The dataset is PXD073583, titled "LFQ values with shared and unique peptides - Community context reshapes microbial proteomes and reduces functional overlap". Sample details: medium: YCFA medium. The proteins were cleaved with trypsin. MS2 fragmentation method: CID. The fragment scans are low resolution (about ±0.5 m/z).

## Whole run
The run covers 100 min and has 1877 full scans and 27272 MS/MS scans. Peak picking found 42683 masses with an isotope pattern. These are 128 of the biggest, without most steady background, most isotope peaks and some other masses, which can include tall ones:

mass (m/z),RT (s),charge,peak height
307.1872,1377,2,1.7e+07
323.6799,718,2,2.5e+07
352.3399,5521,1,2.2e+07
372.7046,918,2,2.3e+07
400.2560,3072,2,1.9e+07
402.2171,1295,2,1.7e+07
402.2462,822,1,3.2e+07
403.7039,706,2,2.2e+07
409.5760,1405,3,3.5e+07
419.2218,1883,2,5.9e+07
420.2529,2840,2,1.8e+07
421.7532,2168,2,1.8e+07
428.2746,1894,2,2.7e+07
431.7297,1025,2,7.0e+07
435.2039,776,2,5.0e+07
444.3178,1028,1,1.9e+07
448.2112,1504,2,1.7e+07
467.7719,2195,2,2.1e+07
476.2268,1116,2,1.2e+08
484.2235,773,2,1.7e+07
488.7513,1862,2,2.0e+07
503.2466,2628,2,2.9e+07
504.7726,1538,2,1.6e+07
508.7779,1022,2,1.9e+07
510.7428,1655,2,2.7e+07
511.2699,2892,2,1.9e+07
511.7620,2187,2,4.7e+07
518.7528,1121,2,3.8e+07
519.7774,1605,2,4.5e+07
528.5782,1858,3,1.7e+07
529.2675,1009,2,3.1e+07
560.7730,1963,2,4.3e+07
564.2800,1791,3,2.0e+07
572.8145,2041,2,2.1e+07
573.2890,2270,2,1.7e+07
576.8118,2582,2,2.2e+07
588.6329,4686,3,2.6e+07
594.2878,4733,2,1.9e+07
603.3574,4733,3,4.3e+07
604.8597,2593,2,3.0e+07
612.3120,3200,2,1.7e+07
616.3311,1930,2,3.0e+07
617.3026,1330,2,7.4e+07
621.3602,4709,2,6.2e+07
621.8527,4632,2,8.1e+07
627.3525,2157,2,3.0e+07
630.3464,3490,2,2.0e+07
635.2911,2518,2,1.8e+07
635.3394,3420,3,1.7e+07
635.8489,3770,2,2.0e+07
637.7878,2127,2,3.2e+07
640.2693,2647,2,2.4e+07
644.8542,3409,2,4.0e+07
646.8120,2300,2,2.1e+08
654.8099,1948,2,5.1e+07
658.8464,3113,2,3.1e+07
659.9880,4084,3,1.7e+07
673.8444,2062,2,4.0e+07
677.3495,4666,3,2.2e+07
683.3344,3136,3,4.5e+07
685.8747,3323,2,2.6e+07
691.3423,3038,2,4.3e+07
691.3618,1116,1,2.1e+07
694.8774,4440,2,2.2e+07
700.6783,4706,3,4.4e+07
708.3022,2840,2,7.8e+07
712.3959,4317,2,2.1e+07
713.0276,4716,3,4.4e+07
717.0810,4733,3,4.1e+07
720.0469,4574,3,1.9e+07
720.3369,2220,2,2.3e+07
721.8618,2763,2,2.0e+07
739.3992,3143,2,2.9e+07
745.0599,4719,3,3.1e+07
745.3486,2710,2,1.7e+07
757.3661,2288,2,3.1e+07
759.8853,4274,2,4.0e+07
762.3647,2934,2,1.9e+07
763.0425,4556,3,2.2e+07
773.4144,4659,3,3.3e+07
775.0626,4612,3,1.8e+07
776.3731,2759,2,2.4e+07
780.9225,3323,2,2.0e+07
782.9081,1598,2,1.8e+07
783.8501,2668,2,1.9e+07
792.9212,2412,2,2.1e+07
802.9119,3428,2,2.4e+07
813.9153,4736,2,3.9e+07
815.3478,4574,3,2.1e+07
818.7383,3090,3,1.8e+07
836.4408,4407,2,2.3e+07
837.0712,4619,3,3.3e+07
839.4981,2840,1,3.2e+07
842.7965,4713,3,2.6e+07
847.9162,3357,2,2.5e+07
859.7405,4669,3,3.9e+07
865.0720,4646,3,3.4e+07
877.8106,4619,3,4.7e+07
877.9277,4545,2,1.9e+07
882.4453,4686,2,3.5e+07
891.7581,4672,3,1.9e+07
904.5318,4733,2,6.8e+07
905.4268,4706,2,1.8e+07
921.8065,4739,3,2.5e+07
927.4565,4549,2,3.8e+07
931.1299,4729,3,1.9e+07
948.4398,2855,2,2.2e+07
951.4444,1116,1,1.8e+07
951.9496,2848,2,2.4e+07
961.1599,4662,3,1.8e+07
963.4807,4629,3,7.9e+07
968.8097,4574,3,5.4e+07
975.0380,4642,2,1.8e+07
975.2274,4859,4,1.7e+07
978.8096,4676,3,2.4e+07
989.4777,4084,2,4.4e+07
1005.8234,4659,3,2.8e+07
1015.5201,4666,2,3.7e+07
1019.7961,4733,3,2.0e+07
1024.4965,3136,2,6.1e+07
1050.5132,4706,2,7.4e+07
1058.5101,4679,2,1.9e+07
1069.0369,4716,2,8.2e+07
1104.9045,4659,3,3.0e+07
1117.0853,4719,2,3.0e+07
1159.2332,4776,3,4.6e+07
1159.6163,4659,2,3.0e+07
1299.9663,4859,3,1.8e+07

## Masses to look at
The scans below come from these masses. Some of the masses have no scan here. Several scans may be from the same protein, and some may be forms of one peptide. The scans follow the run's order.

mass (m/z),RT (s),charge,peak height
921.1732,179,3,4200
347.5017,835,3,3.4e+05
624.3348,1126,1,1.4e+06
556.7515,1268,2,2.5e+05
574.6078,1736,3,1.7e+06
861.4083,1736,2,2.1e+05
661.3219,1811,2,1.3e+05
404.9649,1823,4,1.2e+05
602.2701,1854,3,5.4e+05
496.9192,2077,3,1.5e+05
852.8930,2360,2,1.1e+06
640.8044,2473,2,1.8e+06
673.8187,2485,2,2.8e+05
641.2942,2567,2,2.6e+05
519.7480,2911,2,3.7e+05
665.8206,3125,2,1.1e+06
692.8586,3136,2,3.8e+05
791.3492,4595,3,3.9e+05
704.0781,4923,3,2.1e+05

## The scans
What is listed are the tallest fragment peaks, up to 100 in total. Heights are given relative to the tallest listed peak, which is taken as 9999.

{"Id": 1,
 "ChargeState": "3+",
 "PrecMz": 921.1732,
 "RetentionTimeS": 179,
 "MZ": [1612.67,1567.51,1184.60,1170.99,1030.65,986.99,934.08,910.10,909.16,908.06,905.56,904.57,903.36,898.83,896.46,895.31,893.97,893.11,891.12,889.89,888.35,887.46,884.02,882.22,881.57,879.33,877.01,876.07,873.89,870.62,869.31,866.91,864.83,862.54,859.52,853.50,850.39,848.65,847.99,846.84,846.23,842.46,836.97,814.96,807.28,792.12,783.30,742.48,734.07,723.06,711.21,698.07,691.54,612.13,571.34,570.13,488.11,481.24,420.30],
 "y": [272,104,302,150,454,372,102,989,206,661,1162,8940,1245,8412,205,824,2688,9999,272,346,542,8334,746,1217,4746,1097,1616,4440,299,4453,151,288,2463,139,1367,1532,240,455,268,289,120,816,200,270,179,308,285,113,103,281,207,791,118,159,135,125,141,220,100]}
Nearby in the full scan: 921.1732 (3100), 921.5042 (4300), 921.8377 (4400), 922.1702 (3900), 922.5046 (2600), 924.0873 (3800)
Identified fragments: nothing assigned
Leading candidate: no reliable match

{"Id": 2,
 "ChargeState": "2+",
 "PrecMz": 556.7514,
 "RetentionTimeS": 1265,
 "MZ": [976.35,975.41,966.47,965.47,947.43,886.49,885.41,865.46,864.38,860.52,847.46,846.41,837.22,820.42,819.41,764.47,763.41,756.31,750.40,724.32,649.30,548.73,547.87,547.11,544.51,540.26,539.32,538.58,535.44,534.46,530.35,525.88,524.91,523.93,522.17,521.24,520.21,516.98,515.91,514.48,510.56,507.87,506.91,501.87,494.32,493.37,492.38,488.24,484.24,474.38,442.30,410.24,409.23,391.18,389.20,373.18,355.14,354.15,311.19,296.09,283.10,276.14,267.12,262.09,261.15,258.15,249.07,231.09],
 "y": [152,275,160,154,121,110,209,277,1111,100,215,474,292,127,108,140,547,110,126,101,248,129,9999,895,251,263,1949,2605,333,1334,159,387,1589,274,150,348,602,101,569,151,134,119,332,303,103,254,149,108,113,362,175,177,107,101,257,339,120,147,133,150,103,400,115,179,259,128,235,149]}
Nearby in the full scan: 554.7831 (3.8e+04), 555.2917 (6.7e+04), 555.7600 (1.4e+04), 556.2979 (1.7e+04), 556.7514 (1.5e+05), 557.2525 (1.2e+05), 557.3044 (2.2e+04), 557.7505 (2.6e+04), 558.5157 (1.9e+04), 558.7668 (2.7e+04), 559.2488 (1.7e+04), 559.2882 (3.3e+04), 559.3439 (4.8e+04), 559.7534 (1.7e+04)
Identified fragments:
276.14 → y2 +EK
389.20 → y3 +I
520.21 → y4 +M
649.30 → y5 +E
763.41 → y6 +N
864.38 → y7 +T
249.07 → b2 +M[+15.9949]T
837.22 → b7
846.41 → y7-H2O
547.87 → p-H2O++
764.47 → y6 isotope
847.46 → y7-H2O isotope
865.46 → y7 isotope
Leading candidate: M[+15.9949]TTNEMIEK
Confidence in the match: 0.99
Close rivals: none
From: Metal-dependent carboxypeptidase (SAMN02745229_03509, A0A1M6DD44, Butyrivibrio fibrisolvens)

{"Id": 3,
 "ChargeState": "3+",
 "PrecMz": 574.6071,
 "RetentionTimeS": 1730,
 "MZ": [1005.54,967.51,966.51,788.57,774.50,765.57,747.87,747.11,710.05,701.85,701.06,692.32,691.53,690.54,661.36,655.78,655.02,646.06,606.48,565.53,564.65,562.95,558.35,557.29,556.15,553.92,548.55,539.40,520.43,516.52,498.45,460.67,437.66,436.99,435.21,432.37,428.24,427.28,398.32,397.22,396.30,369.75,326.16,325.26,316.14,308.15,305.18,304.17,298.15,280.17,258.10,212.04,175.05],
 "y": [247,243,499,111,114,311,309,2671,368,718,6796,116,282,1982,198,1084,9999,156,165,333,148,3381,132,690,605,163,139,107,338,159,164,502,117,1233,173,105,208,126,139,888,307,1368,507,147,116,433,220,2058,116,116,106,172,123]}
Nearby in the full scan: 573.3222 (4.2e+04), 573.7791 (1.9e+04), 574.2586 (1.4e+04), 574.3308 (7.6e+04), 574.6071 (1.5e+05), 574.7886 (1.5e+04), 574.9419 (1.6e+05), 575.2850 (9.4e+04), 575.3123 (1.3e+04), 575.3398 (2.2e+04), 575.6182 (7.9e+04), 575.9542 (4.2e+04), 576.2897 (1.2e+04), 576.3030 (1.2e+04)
Identified fragments:
304.17 → y2 +ER
369.75 → y5++ +YRD
520.43 → y8++ +GED
655.02 → y11++ +PTA
436.99 → y11+++
690.54 → y12++ +A
460.67 → y12+++
747.11 → y13++ +I
710.05 → b13++
557.29 → y4-H2O
326.16 → b3-NH3
396.30 → b4-H2O
397.22 → b4-NH3
966.51 → b10-H2O
701.06 → b13-H2O++
765.57 → b14-H2O++
398.32 → b4-NH3 isotope
558.35 → y4-H2O isotope
967.51 → b10-H2O isotope
Leading candidate: QTIAPTAGEDYRDER
Confidence in the match: 0.99
Close rivals: none
From: Metal-dependent carboxypeptidase (SAMN02745229_03509, A0A1M6DD44, Butyrivibrio fibrisolvens)

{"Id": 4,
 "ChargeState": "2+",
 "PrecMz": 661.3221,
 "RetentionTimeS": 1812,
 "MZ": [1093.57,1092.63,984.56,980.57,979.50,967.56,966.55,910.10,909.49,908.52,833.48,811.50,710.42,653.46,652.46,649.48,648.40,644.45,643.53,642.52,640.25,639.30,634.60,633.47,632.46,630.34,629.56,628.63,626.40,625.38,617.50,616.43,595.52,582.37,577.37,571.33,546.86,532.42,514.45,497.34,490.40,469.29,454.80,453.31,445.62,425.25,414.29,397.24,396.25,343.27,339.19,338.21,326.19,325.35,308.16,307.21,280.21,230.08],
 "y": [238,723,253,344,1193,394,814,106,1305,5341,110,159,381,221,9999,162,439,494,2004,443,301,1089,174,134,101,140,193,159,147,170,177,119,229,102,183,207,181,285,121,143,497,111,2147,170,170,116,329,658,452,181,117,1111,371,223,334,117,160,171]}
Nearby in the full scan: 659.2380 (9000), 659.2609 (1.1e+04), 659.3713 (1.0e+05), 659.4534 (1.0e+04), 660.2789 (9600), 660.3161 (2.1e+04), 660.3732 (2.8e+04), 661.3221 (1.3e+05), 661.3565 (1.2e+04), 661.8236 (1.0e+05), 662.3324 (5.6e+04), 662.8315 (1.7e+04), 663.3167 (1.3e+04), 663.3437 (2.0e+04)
Identified fragments:
338.21 → y2 +YR
453.31 → y3 +D
639.30 → y5 +GE
710.42 → y6 +A
908.52 → y8 +PT
454.80 → y8++
979.50 → y9 +A
490.40 → y9++
1092.63 → y10 +I
414.29 → b4
984.56 → b10
325.35 → b3-H2O
326.19 → b3-NH3
396.25 → b4-H2O
397.24 → b4-NH3
595.52 → b6-NH3
966.55 → b10-H2O
652.46 → p-H2O++
640.25 → y5 isotope
909.49 → y8 isotope
980.57 → y9 isotope
1093.57 → y10 isotope
Leading candidate: QTIAPTAGEDYR
Confidence in the match: 0.99
Close rivals: none
From: Metal-dependent carboxypeptidase (SAMN02745229_03509, A0A1M6DD44, Butyrivibrio fibrisolvens)

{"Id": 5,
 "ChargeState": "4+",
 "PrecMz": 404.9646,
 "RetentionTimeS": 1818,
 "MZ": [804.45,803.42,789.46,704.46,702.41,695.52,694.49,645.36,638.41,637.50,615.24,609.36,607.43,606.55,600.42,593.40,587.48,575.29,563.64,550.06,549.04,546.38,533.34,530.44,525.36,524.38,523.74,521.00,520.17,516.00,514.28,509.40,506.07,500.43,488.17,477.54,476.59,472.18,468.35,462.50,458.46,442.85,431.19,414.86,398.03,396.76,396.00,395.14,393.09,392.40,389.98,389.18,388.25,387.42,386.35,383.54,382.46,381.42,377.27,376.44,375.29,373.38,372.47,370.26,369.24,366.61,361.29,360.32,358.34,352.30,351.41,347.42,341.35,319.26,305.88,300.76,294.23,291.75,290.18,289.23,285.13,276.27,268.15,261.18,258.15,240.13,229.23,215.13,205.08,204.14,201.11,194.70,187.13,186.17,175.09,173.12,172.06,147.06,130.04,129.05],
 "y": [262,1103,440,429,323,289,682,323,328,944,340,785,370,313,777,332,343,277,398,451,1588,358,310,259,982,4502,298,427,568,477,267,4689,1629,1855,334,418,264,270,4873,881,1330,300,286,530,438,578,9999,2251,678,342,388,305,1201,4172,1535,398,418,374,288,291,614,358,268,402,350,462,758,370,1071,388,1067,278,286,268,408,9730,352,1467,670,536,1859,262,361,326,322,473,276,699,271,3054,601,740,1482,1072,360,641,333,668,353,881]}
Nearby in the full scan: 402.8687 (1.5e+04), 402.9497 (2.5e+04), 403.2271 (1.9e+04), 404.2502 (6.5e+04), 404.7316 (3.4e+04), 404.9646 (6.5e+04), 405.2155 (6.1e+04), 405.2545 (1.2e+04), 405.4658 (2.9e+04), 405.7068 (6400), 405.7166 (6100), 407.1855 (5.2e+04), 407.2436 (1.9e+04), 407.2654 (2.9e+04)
Identified fragments:
147.06 → y1 +K
600.42 → y5
300.76 → y5++
358.34 → y6++ +D
458.46 → y8++ +SI
468.35 → y12+++
506.07 → y13+++ +L
215.13 → b2 +TL
472.18 → b4 +KE
789.46 → b7 +DDS
395.14 → b7++
509.40 → b9++ +ID
129.05 → y1-H2O
386.35 → b7-H2O++
549.04 → b10-H2O++
187.13 → a2
Leading candidate: TLKEDDSIDPDIKK
Confidence in the match: 0.99
Close rivals: none
From: Metal-dependent carboxypeptidase (SAMN02745229_03509, A0A1M6DD44, Butyrivibrio fibrisolvens)

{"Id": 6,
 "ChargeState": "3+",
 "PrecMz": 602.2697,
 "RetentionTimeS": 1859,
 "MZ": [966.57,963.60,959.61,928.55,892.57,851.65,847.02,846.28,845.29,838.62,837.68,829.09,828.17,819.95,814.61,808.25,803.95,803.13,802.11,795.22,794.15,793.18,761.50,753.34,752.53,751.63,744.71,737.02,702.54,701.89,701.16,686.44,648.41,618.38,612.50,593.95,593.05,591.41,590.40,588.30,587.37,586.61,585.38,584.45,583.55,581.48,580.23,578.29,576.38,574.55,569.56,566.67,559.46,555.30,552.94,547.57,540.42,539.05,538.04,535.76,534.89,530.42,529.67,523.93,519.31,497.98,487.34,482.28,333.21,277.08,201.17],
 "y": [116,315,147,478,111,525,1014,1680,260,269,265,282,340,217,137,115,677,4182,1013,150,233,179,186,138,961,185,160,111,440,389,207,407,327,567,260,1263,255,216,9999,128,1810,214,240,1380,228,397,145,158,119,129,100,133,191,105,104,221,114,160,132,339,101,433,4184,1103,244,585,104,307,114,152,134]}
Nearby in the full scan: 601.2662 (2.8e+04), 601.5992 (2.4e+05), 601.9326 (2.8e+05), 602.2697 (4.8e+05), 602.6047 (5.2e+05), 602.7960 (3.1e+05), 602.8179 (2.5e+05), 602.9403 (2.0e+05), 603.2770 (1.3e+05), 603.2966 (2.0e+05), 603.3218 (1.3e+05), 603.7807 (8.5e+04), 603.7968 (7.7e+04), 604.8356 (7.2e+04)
Identified fragments: nothing assigned
Leading candidate: no reliable match

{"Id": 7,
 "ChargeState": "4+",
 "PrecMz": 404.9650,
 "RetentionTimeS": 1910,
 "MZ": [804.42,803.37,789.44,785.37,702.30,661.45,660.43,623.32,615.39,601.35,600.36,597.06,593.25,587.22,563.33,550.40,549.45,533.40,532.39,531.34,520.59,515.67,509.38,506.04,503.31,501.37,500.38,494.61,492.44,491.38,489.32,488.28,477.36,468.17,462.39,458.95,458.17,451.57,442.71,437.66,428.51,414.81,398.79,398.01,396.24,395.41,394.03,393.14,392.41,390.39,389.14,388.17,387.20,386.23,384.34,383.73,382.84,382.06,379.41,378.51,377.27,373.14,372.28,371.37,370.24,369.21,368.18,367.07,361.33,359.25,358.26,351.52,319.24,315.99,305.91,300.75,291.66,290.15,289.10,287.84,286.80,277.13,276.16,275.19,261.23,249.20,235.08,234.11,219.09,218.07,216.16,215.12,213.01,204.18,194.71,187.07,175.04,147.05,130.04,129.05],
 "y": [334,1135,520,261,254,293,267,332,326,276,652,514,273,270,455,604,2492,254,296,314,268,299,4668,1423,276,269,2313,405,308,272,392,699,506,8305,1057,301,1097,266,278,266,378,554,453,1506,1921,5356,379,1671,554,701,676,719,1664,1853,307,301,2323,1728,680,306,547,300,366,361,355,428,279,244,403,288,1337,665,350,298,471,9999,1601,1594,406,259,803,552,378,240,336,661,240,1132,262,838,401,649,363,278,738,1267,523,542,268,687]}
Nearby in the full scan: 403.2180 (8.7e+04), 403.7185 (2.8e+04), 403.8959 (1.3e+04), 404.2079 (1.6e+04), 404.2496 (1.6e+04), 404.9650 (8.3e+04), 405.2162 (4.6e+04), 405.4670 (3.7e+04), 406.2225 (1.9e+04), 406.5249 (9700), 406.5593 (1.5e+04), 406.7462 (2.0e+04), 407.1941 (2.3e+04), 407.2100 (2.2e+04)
The same precursor as scan 5, but 2 min later. Shared peaks include that scan's b9++, y1, y5, y5++, y6++, y8++, y12+++ and y13+++.
Identified fragments:
147.05 → y1 +K
275.19 → y2 +K
503.31 → y4 +DI
600.36 → y5 +P
300.75 → y5++
358.26 → y6++ +D
458.17 → y8++ +SI
382.84 → y10+++ +DD
468.17 → y12+++ +KE
506.04 → y13+++ +L
215.12 → b2 +TL
587.22 → b5 +KED
702.30 → b6 +D
789.44 → b7 +S
395.41 → b7++
509.38 → b9++ +ID
386.23 → b7-H2O++
187.07 → a2
601.35 → y5 isotope
Leading candidate: TLKEDDSIDPDIKK
Confidence in the match: 0.99
Close rivals: none
From: Metal-dependent carboxypeptidase (SAMN02745229_03509, A0A1M6DD44, Butyrivibrio fibrisolvens)

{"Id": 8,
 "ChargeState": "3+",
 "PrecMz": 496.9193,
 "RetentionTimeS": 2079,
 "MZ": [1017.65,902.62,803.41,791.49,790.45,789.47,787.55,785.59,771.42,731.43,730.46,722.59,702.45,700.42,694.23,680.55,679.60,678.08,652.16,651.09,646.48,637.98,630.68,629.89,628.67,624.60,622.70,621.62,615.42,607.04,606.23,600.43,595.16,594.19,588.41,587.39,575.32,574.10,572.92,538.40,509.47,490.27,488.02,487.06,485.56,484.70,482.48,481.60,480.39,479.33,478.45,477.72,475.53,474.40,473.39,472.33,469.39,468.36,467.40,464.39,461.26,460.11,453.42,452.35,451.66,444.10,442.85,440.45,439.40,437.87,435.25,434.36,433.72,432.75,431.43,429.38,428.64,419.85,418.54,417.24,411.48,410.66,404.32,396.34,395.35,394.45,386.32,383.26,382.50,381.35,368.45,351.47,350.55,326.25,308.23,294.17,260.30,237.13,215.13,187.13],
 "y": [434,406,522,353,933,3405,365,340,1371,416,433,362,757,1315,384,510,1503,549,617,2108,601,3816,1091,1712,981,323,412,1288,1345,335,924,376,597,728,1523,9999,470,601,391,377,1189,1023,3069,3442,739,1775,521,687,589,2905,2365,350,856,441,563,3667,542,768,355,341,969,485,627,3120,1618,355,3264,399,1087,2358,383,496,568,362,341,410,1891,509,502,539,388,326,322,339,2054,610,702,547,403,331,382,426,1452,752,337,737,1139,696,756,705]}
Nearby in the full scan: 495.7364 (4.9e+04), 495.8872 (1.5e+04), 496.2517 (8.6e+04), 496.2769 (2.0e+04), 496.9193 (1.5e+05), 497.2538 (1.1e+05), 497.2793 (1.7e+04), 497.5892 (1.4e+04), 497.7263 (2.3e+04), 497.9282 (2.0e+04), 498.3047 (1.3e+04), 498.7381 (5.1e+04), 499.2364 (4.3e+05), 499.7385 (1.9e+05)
Compared with scan 5, this peptide measures about 128.09 Da lighter. The peaks in common include scan 5's b2, b7 and b7++.
Identified fragments:
260.30 → y2 +IK
700.42 → y6
787.55 → y7 +S
637.98 → y11++
215.13 → b2 +TL
702.45 → b6
789.47 → b7 +S
395.35 → b7++
615.42 → b11++
326.25 → b3-NH3
771.42 → b7-H2O
442.85 → b8-H2O++ or y8-H2O++
451.66 → y8++ or b8++
472.33 → y4 or b4
509.47 → y9++ or b9++
587.39 → y5 or b5
790.45 → b7 isotope
Leading candidate: TLKEDDSIDPDIK
Confidence in the match: 0.99
Close rivals: none
From: Metal-dependent carboxypeptidase (SAMN02745229_03509, A0A1M6DD44, Butyrivibrio fibrisolvens)

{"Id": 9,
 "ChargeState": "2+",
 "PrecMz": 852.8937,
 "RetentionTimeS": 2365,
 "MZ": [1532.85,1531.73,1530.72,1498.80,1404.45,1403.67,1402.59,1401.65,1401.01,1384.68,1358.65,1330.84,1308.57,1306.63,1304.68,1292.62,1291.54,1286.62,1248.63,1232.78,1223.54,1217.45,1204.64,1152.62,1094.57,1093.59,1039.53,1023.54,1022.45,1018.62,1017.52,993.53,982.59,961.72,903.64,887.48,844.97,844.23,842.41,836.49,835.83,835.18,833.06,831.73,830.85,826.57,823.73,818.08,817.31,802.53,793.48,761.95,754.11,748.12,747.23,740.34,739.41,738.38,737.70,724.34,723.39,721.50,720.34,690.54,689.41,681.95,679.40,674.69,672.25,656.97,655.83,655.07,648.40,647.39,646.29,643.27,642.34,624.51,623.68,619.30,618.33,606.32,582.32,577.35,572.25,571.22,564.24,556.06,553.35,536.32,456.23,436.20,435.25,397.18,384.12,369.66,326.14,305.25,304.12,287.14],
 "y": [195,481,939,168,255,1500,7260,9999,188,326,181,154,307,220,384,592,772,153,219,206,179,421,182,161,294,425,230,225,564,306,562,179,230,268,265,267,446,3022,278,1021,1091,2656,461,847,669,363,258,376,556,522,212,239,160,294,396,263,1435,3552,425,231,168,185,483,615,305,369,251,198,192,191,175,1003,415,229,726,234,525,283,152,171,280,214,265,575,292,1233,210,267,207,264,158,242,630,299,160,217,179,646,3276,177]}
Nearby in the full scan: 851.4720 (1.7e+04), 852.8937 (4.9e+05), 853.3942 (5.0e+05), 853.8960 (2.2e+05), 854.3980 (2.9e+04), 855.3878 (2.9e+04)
Identified fragments:
304.12 → y2 +ER
738.38 → y5 +YRD
1039.53 → y8 +GED
1308.57 → y11 +PTA
655.07 → y11++
397.18 → b4
723.39 → b8
1286.62 → b12
1401.65 → b13 +D
1530.72 → b14 +E
720.34 → y5-H2O
836.49 → y6-NH3
1022.45 → y8-NH3
1291.54 → y11-NH3
577.35 → b6-H2O
648.40 → b7-H2O
1384.68 → b13-NH3
835.18 → b9-NH3 or y6-H2O
844.23 → p-H2O++
721.50 → y5-H2O isotope
739.41 → y5 isotope
1023.54 → y8-NH3 isotope
1292.62 → y11-NH3 isotope
1402.59 → b13 isotope
1531.73 → b14 isotope
Leading candidate: [-17.0265]-QTIAPTAGEDYRDER
Confidence in the match: 0.98
Close rivals: none
From: Metal-dependent carboxypeptidase (SAMN02745229_03509, A0A1M6DD44, Butyrivibrio fibrisolvens)

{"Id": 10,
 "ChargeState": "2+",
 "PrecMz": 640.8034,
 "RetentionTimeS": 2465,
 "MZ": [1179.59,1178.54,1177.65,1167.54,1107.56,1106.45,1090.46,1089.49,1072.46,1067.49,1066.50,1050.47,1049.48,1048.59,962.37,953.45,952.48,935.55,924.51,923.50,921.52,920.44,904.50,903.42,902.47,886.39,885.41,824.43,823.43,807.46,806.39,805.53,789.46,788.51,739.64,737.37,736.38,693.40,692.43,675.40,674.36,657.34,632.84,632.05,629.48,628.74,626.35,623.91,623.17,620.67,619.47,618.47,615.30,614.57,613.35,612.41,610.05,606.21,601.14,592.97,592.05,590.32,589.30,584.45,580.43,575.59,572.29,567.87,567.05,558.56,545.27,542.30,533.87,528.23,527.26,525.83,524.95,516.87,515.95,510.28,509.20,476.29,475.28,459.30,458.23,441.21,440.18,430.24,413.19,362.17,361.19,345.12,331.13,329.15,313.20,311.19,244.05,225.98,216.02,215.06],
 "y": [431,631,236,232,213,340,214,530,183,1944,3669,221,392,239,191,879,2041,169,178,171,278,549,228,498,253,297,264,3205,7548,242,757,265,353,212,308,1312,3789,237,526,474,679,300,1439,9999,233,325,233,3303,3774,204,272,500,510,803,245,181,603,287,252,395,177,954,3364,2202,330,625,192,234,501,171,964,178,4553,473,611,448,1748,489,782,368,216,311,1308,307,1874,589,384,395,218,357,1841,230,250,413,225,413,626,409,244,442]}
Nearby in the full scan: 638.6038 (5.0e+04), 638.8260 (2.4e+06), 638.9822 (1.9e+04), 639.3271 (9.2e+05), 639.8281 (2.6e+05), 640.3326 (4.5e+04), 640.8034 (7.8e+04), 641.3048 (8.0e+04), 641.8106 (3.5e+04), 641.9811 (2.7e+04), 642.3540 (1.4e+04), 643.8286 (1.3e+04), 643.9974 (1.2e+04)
Identified fragments:
361.19 → y2 +WR
475.28 → y3 +N
589.30 → y4 +N
736.38 → y5 +F
823.43 → y6 +S
952.48 → y7 +E
1066.50 → y8 +N
533.87 → y8++
1167.54 → y9 +T
584.45 → y9++
215.06 → b2 +LT
329.15 → b3 +N
458.23 → b4 +E
545.27 → b5 +S
692.43 → b6 +F
920.44 → b8 +NN
1106.45 → b9 +W
572.29 → y4-NH3
1049.48 → y8-NH3
524.95 → y8-H2O++
311.19 → b3-H2O
440.18 → b4-H2O
441.21 → b4-NH3
527.26 → b5-H2O
674.36 → b6-H2O
789.46 → b7-NH3
902.47 → b8-H2O
903.42 → b8-NH3
1089.49 → b9-NH3
430.24 → a4
632.05 → p-H2O++
362.17 → y2 isotope
459.30 → b4 isotope
476.29 → y3 isotope
590.32 → y4 isotope
693.40 → b6 isotope
737.37 → y5 isotope
824.43 → y6 isotope
904.50 → b8-NH3 isotope
921.52 → b8 isotope
953.45 → y7 isotope
1050.47 → y8-NH3 isotope
1067.49 → y8 isotope
1090.46 → b9-NH3 isotope
1107.56 → b9 isotope
Leading candidate: LTNESFNNWR
Confidence in the match: 0.99
Close rivals: none
From: Metal-dependent carboxypeptidase (SAMN02745229_03509, A0A1M6DD44, Butyrivibrio fibrisolvens)

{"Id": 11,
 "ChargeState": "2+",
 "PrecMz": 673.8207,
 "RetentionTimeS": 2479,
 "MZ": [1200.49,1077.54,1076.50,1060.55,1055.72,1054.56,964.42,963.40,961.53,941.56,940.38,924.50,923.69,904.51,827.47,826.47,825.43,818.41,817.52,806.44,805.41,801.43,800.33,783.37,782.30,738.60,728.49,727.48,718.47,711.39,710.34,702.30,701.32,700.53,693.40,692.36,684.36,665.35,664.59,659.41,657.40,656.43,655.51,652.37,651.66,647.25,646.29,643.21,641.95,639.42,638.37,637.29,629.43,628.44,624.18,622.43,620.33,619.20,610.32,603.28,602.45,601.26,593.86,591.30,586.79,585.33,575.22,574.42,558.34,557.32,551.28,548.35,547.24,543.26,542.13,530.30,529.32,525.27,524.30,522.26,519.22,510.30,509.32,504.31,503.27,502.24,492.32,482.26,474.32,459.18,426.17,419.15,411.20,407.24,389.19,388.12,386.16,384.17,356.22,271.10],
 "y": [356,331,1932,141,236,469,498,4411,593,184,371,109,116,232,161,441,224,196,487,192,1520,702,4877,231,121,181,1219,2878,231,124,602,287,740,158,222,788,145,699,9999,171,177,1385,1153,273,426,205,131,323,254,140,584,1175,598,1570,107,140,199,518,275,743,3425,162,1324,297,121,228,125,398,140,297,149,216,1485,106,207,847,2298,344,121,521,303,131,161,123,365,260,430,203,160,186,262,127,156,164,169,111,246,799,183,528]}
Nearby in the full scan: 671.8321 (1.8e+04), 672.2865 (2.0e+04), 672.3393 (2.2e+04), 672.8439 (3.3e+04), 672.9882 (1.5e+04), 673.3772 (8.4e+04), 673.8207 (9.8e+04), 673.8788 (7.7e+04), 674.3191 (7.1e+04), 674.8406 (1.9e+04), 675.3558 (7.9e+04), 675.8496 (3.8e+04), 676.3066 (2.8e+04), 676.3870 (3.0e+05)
Identified fragments:
522.26 → y4
637.29 → y5 +D
800.33 → y6 +Y
963.40 → y7 +Y
482.26 → y7++
1076.50 → y8 +L
271.10 → b3 +AAQ
384.17 → b4 +L
547.24 → b5 +Y
710.34 → b6 +Y
825.43 → b7 +D
940.38 → b8 +D
1200.49 → b10 +M[+15.9949]L
619.20 → y5-H2O
783.37 → y6-NH3
593.86 → y9-H2O++
529.32 → b5-H2O
692.36 → b6-H2O
664.59 → p-H2O++
530.30 → b5-H2O isotope
548.35 → b5 isotope
711.39 → b6 isotope
801.43 → y6 isotope
941.56 → b8 isotope
964.42 → y7 isotope
1077.54 → y8 isotope
Leading candidate: AAQLYYDDM[+15.9949]LK
Confidence in the match: 0.99
Close rivals: none
From: Metal-dependent carboxypeptidase (SAMN02745229_03509, A0A1M6DD44, Butyrivibrio fibrisolvens)

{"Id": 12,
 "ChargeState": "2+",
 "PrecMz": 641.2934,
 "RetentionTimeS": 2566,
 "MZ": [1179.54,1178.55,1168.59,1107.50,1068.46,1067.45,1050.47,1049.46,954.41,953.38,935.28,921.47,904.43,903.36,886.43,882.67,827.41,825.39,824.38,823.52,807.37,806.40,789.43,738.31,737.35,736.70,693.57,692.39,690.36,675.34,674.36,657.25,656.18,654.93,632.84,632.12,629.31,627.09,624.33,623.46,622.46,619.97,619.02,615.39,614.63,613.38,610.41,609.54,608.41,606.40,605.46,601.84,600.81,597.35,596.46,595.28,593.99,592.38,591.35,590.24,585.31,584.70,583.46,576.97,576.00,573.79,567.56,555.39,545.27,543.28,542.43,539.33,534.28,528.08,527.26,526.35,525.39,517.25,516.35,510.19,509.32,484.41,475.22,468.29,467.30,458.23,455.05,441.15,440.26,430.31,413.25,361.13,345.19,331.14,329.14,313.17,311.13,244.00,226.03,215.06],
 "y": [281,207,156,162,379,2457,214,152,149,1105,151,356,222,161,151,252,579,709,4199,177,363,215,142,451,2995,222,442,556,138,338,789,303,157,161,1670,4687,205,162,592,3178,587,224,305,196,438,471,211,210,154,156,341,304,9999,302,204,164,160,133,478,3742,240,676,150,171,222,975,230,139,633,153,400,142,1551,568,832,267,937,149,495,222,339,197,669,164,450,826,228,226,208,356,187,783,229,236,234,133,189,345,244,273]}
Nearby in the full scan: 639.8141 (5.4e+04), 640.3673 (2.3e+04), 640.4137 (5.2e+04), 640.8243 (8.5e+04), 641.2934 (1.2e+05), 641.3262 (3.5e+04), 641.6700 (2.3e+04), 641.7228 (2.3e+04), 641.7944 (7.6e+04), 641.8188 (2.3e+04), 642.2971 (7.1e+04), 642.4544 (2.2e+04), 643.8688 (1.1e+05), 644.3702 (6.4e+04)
Compared with scan 10, the neutral mass is about 0.98 Da heavier. The peaks in common include that scan's b2, b3, b4, b5, b6, y2, y3 and y8++.
Identified fragments:
361.13 → y2 +WR
475.22 → y3 +N
590.24 → y4 +N[+0.9840]
737.35 → y5 +F
824.38 → y6 +S
953.38 → y7 +E
1067.45 → y8 +N
534.28 → y8++
215.06 → b2 +LT
329.14 → b3 +N
458.23 → b4 +E
545.27 → b5 +S
692.39 → b6 +F
921.47 → b8 +N[+0.9840]N
1107.50 → b9 +W
806.40 → y6-H2O
1050.47 → y8-NH3
525.39 → y8-H2O++
440.26 → b4-H2O
441.15 → b4-NH3
527.26 → b5-H2O
674.36 → b6-H2O
904.43 → b8-NH3
430.31 → a4
632.12 → p-H2O++
591.35 → y4 isotope
738.31 → y5 isotope
825.39 → y6 isotope
954.41 → y7 isotope
1068.46 → y8 isotope
Leading candidate: LTNESFN[+0.9840]NWR
Confidence in the match: 0.90
Close rivals: LTNESFNN[+0.9840]WR 0.10
From: Metal-dependent carboxypeptidase (SAMN02745229_03509, A0A1M6DD44, Butyrivibrio fibrisolvens)

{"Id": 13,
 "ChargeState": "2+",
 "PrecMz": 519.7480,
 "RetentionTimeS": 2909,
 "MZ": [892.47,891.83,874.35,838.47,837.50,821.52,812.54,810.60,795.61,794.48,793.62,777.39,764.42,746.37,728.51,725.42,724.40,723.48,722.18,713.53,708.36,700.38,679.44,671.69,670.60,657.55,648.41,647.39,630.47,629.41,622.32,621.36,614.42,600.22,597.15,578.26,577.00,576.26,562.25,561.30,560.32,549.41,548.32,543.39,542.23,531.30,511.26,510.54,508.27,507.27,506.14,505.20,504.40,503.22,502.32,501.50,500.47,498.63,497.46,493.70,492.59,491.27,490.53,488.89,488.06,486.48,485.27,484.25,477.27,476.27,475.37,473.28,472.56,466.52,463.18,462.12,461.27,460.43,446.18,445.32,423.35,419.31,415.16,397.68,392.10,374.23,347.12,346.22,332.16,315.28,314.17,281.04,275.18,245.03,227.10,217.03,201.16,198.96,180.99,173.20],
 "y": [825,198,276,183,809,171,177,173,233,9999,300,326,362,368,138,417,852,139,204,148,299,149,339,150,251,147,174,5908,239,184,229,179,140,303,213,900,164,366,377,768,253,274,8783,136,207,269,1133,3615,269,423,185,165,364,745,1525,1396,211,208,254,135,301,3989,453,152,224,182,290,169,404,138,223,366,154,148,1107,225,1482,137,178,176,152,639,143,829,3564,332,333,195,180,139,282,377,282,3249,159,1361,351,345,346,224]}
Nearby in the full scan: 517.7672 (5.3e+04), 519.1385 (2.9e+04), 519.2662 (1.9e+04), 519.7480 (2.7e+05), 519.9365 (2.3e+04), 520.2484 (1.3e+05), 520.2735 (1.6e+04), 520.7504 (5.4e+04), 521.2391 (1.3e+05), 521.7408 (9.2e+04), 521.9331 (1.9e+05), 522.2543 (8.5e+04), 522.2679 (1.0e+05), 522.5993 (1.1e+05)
Identified fragments:
275.18 → y2 +QK
461.27 → y3 +W
548.32 → y4 +S
647.39 → y5 +V
794.48 → y6 +F
397.68 → y6++
245.03 → b2 +DE
392.10 → b3 +F
491.27 → b4 +V
578.26 → b5 +S
764.42 → b6 +W
892.47 → b7 +Q
531.30 → y4-NH3
777.39 → y6-NH3
374.23 → b3-H2O
473.28 → b4-H2O
560.32 → b5-H2O
746.37 → b6-H2O
874.35 → b7-H2O
217.03 → a2
463.18 → a4
510.54 → p-H2O++
462.12 → y3 isotope
549.41 → y4 isotope
648.41 → y5 isotope
795.61 → y6 isotope
Leading candidate: DEFVSWQK
Confidence in the match: 0.99
Close rivals: none
From: Metal-dependent carboxypeptidase (SAMN02745229_03509, A0A1M6DD44, Butyrivibrio fibrisolvens)

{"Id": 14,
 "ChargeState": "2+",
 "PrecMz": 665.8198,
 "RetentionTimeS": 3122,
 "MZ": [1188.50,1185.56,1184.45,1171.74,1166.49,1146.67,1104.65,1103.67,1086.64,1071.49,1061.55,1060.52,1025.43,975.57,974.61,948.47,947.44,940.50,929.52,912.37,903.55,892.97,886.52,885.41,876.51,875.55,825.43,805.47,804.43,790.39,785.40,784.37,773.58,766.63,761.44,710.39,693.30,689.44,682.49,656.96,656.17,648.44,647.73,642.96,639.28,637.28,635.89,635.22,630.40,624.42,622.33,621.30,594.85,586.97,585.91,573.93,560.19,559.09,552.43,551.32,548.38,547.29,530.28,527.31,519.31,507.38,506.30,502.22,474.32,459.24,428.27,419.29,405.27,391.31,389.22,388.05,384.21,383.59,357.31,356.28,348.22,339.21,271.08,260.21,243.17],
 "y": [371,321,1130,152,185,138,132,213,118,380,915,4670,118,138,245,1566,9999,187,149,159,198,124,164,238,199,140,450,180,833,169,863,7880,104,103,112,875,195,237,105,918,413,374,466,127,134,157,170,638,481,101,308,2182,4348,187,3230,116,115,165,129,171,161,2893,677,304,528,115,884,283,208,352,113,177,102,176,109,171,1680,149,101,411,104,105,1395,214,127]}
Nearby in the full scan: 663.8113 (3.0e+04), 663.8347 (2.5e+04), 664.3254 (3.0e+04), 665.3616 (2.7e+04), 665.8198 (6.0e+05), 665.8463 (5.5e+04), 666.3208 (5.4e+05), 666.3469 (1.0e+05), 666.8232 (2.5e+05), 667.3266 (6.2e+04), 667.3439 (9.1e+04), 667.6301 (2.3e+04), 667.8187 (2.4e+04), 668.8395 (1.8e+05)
Relative to scan 11, this peptide measures about 16.00 Da lighter. The peaks in common include that scan's b3, b4, b5, b6 and b7. Shifted by that mass: that scan's b10 to 1184.45, y4 to 506.30, y5 to 621.30, y6 to 784.37, y7 to 947.44.
Identified fragments:
260.21 → y2 +LK
506.30 → y4 +DM
621.30 → y5 +D
784.37 → y6 +Y
947.44 → y7 +Y
474.32 → y7++
1060.52 → y8 +L
1188.50 → y9 +Q
594.85 → y9++
630.40 → y10++ +A
271.08 → b3 +AAQ
384.21 → b4 +L
547.29 → b5 +Y
710.39 → b6 +Y
825.43 → b7 +D
1071.49 → b9 +DM
1184.45 → b10 +L
585.91 → y9-H2O++
530.28 → b5-NH3
356.28 → a4
519.31 → a5
656.96 → p-H2O++
507.38 → y4 isotope
548.38 → b5 isotope
622.33 → y5 isotope
785.40 → y6 isotope
948.47 → y7 isotope
1061.55 → y8 isotope
1185.56 → b10 isotope
Leading candidate: AAQLYYDDMLK
Confidence in the match: 0.99
Close rivals: none
From: Metal-dependent carboxypeptidase (SAMN02745229_03509, A0A1M6DD44, Butyrivibrio fibrisolvens)

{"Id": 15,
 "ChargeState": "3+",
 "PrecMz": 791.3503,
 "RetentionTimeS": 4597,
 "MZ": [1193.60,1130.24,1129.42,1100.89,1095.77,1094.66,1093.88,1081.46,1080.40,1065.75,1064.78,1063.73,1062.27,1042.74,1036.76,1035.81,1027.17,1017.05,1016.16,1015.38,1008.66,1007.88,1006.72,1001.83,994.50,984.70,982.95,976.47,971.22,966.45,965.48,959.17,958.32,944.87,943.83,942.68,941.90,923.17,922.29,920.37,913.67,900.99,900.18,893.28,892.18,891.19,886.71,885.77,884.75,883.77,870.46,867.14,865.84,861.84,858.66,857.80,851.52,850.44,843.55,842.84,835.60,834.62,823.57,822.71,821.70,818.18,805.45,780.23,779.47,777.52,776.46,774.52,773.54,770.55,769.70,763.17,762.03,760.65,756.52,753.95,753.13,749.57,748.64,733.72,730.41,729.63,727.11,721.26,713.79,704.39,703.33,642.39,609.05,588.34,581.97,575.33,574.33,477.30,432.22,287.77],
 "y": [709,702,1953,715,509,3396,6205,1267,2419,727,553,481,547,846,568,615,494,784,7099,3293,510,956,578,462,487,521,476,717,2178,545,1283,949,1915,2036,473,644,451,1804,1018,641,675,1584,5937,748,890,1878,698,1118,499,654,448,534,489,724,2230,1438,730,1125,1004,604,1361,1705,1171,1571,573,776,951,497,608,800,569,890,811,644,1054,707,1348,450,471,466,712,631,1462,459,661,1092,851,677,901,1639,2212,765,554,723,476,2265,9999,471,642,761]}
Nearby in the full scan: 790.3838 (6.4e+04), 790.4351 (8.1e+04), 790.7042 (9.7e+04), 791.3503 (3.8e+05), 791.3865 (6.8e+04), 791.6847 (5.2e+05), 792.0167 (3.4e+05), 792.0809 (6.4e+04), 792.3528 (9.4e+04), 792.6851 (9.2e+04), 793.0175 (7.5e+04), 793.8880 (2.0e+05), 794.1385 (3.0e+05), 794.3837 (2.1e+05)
Identified fragments:
477.30 → y4
574.33 → y5 +P
703.33 → y6 +E
850.44 → y7 +F
965.48 → y8 +D
1080.40 → y9 +D
1193.60 → y10 +L
727.11 → y12++ +QM
922.29 → y15++ +IYD
971.22 → y16++ +P
1093.88 → y18++ +DM
432.22 → b4
642.39 → b6 +PI
805.45 → b7 +Y
920.37 → b8 +D
762.03 → b13++
900.18 → b15++ +FE
1042.74 → b18++ +PGM
575.33 → y5 isotope
851.52 → y7 isotope
966.45 → y8 isotope
1081.46 → y9 isotope
Leading candidate: GKDMPIYDQMLDDFEPGMNR
Confidence in the match: 0.99
Close rivals: none
From: Metal-dependent carboxypeptidase (SAMN02745229_03509, A0A1M6DD44, Butyrivibrio fibrisolvens)

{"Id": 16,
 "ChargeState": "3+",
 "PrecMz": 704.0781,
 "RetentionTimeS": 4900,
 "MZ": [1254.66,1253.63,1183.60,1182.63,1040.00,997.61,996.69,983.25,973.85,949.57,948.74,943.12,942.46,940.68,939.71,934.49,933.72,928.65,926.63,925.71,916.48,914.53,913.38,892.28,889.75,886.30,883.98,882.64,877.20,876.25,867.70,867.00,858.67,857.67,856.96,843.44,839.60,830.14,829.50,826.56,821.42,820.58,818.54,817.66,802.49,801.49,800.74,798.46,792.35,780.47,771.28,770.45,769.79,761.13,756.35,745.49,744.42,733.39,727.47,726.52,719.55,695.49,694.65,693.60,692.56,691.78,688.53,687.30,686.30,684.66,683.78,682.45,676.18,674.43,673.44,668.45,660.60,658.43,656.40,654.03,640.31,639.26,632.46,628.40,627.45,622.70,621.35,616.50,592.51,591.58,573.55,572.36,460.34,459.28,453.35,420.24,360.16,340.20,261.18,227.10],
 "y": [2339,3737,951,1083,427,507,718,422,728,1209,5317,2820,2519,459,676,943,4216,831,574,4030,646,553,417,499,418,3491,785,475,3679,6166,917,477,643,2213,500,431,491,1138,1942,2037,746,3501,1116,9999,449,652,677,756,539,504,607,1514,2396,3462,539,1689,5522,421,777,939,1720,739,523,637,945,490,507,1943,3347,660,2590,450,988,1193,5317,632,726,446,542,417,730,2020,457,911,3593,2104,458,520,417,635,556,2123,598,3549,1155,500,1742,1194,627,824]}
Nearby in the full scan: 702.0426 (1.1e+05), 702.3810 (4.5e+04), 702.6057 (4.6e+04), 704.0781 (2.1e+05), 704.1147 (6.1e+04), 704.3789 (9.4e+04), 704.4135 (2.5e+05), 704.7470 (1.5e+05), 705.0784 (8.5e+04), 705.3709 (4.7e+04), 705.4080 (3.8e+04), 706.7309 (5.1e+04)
Identified fragments: nothing assigned
Leading candidate: unidentified

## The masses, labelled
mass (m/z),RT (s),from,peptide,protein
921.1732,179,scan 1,not assigned,-
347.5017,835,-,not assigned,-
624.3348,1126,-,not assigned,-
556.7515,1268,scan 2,M[+15.9949]TTNEMIEK,Metal-dependent carboxypeptidase (A0A1M6DD44)
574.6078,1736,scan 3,QTIAPTAGEDYRDER,Metal-dependent carboxypeptidase (A0A1M6DD44)
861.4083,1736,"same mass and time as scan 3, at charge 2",QTIAPTAGEDYRDER,Metal-dependent carboxypeptidase (A0A1M6DD44)
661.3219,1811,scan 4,QTIAPTAGEDYR,Metal-dependent carboxypeptidase (A0A1M6DD44)
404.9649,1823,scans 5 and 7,TLKEDDSIDPDIKK,Metal-dependent carboxypeptidase (A0A1M6DD44)
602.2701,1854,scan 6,not assigned,-
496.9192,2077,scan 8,TLKEDDSIDPDIK,Metal-dependent carboxypeptidase (A0A1M6DD44)
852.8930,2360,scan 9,[-17.0265]-QTIAPTAGEDYRDER,Metal-dependent carboxypeptidase (A0A1M6DD44)
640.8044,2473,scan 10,LTNESFNNWR,Metal-dependent carboxypeptidase (A0A1M6DD44)
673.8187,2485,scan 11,AAQLYYDDM[+15.9949]LK,Metal-dependent carboxypeptidase (A0A1M6DD44)
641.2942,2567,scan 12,LTNESFN[+0.9840]NWR (site uncertain),Metal-dependent carboxypeptidase (A0A1M6DD44)
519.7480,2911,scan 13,DEFVSWQK,Metal-dependent carboxypeptidase (A0A1M6DD44)
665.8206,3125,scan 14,AAQLYYDDMLK,Metal-dependent carboxypeptidase (A0A1M6DD44)
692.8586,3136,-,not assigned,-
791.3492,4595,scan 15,GKDMPIYDQMLDDFEPGMNR,Metal-dependent carboxypeptidase (A0A1M6DD44)
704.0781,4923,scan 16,not assigned,-

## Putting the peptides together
- Scans 2, 3, 4, 5, 7, 8, 9, 10, 11, 12, 13, 14 and 15: 9 peptides of Metal-dependent carboxypeptidase (SAMN02745229_03509, A0A1M6DD44, Butyrivibrio fibrisolvens). These scans cover residues 1-9, 32-46, 69-93, 100-117 and 147-166 of its 498 residues.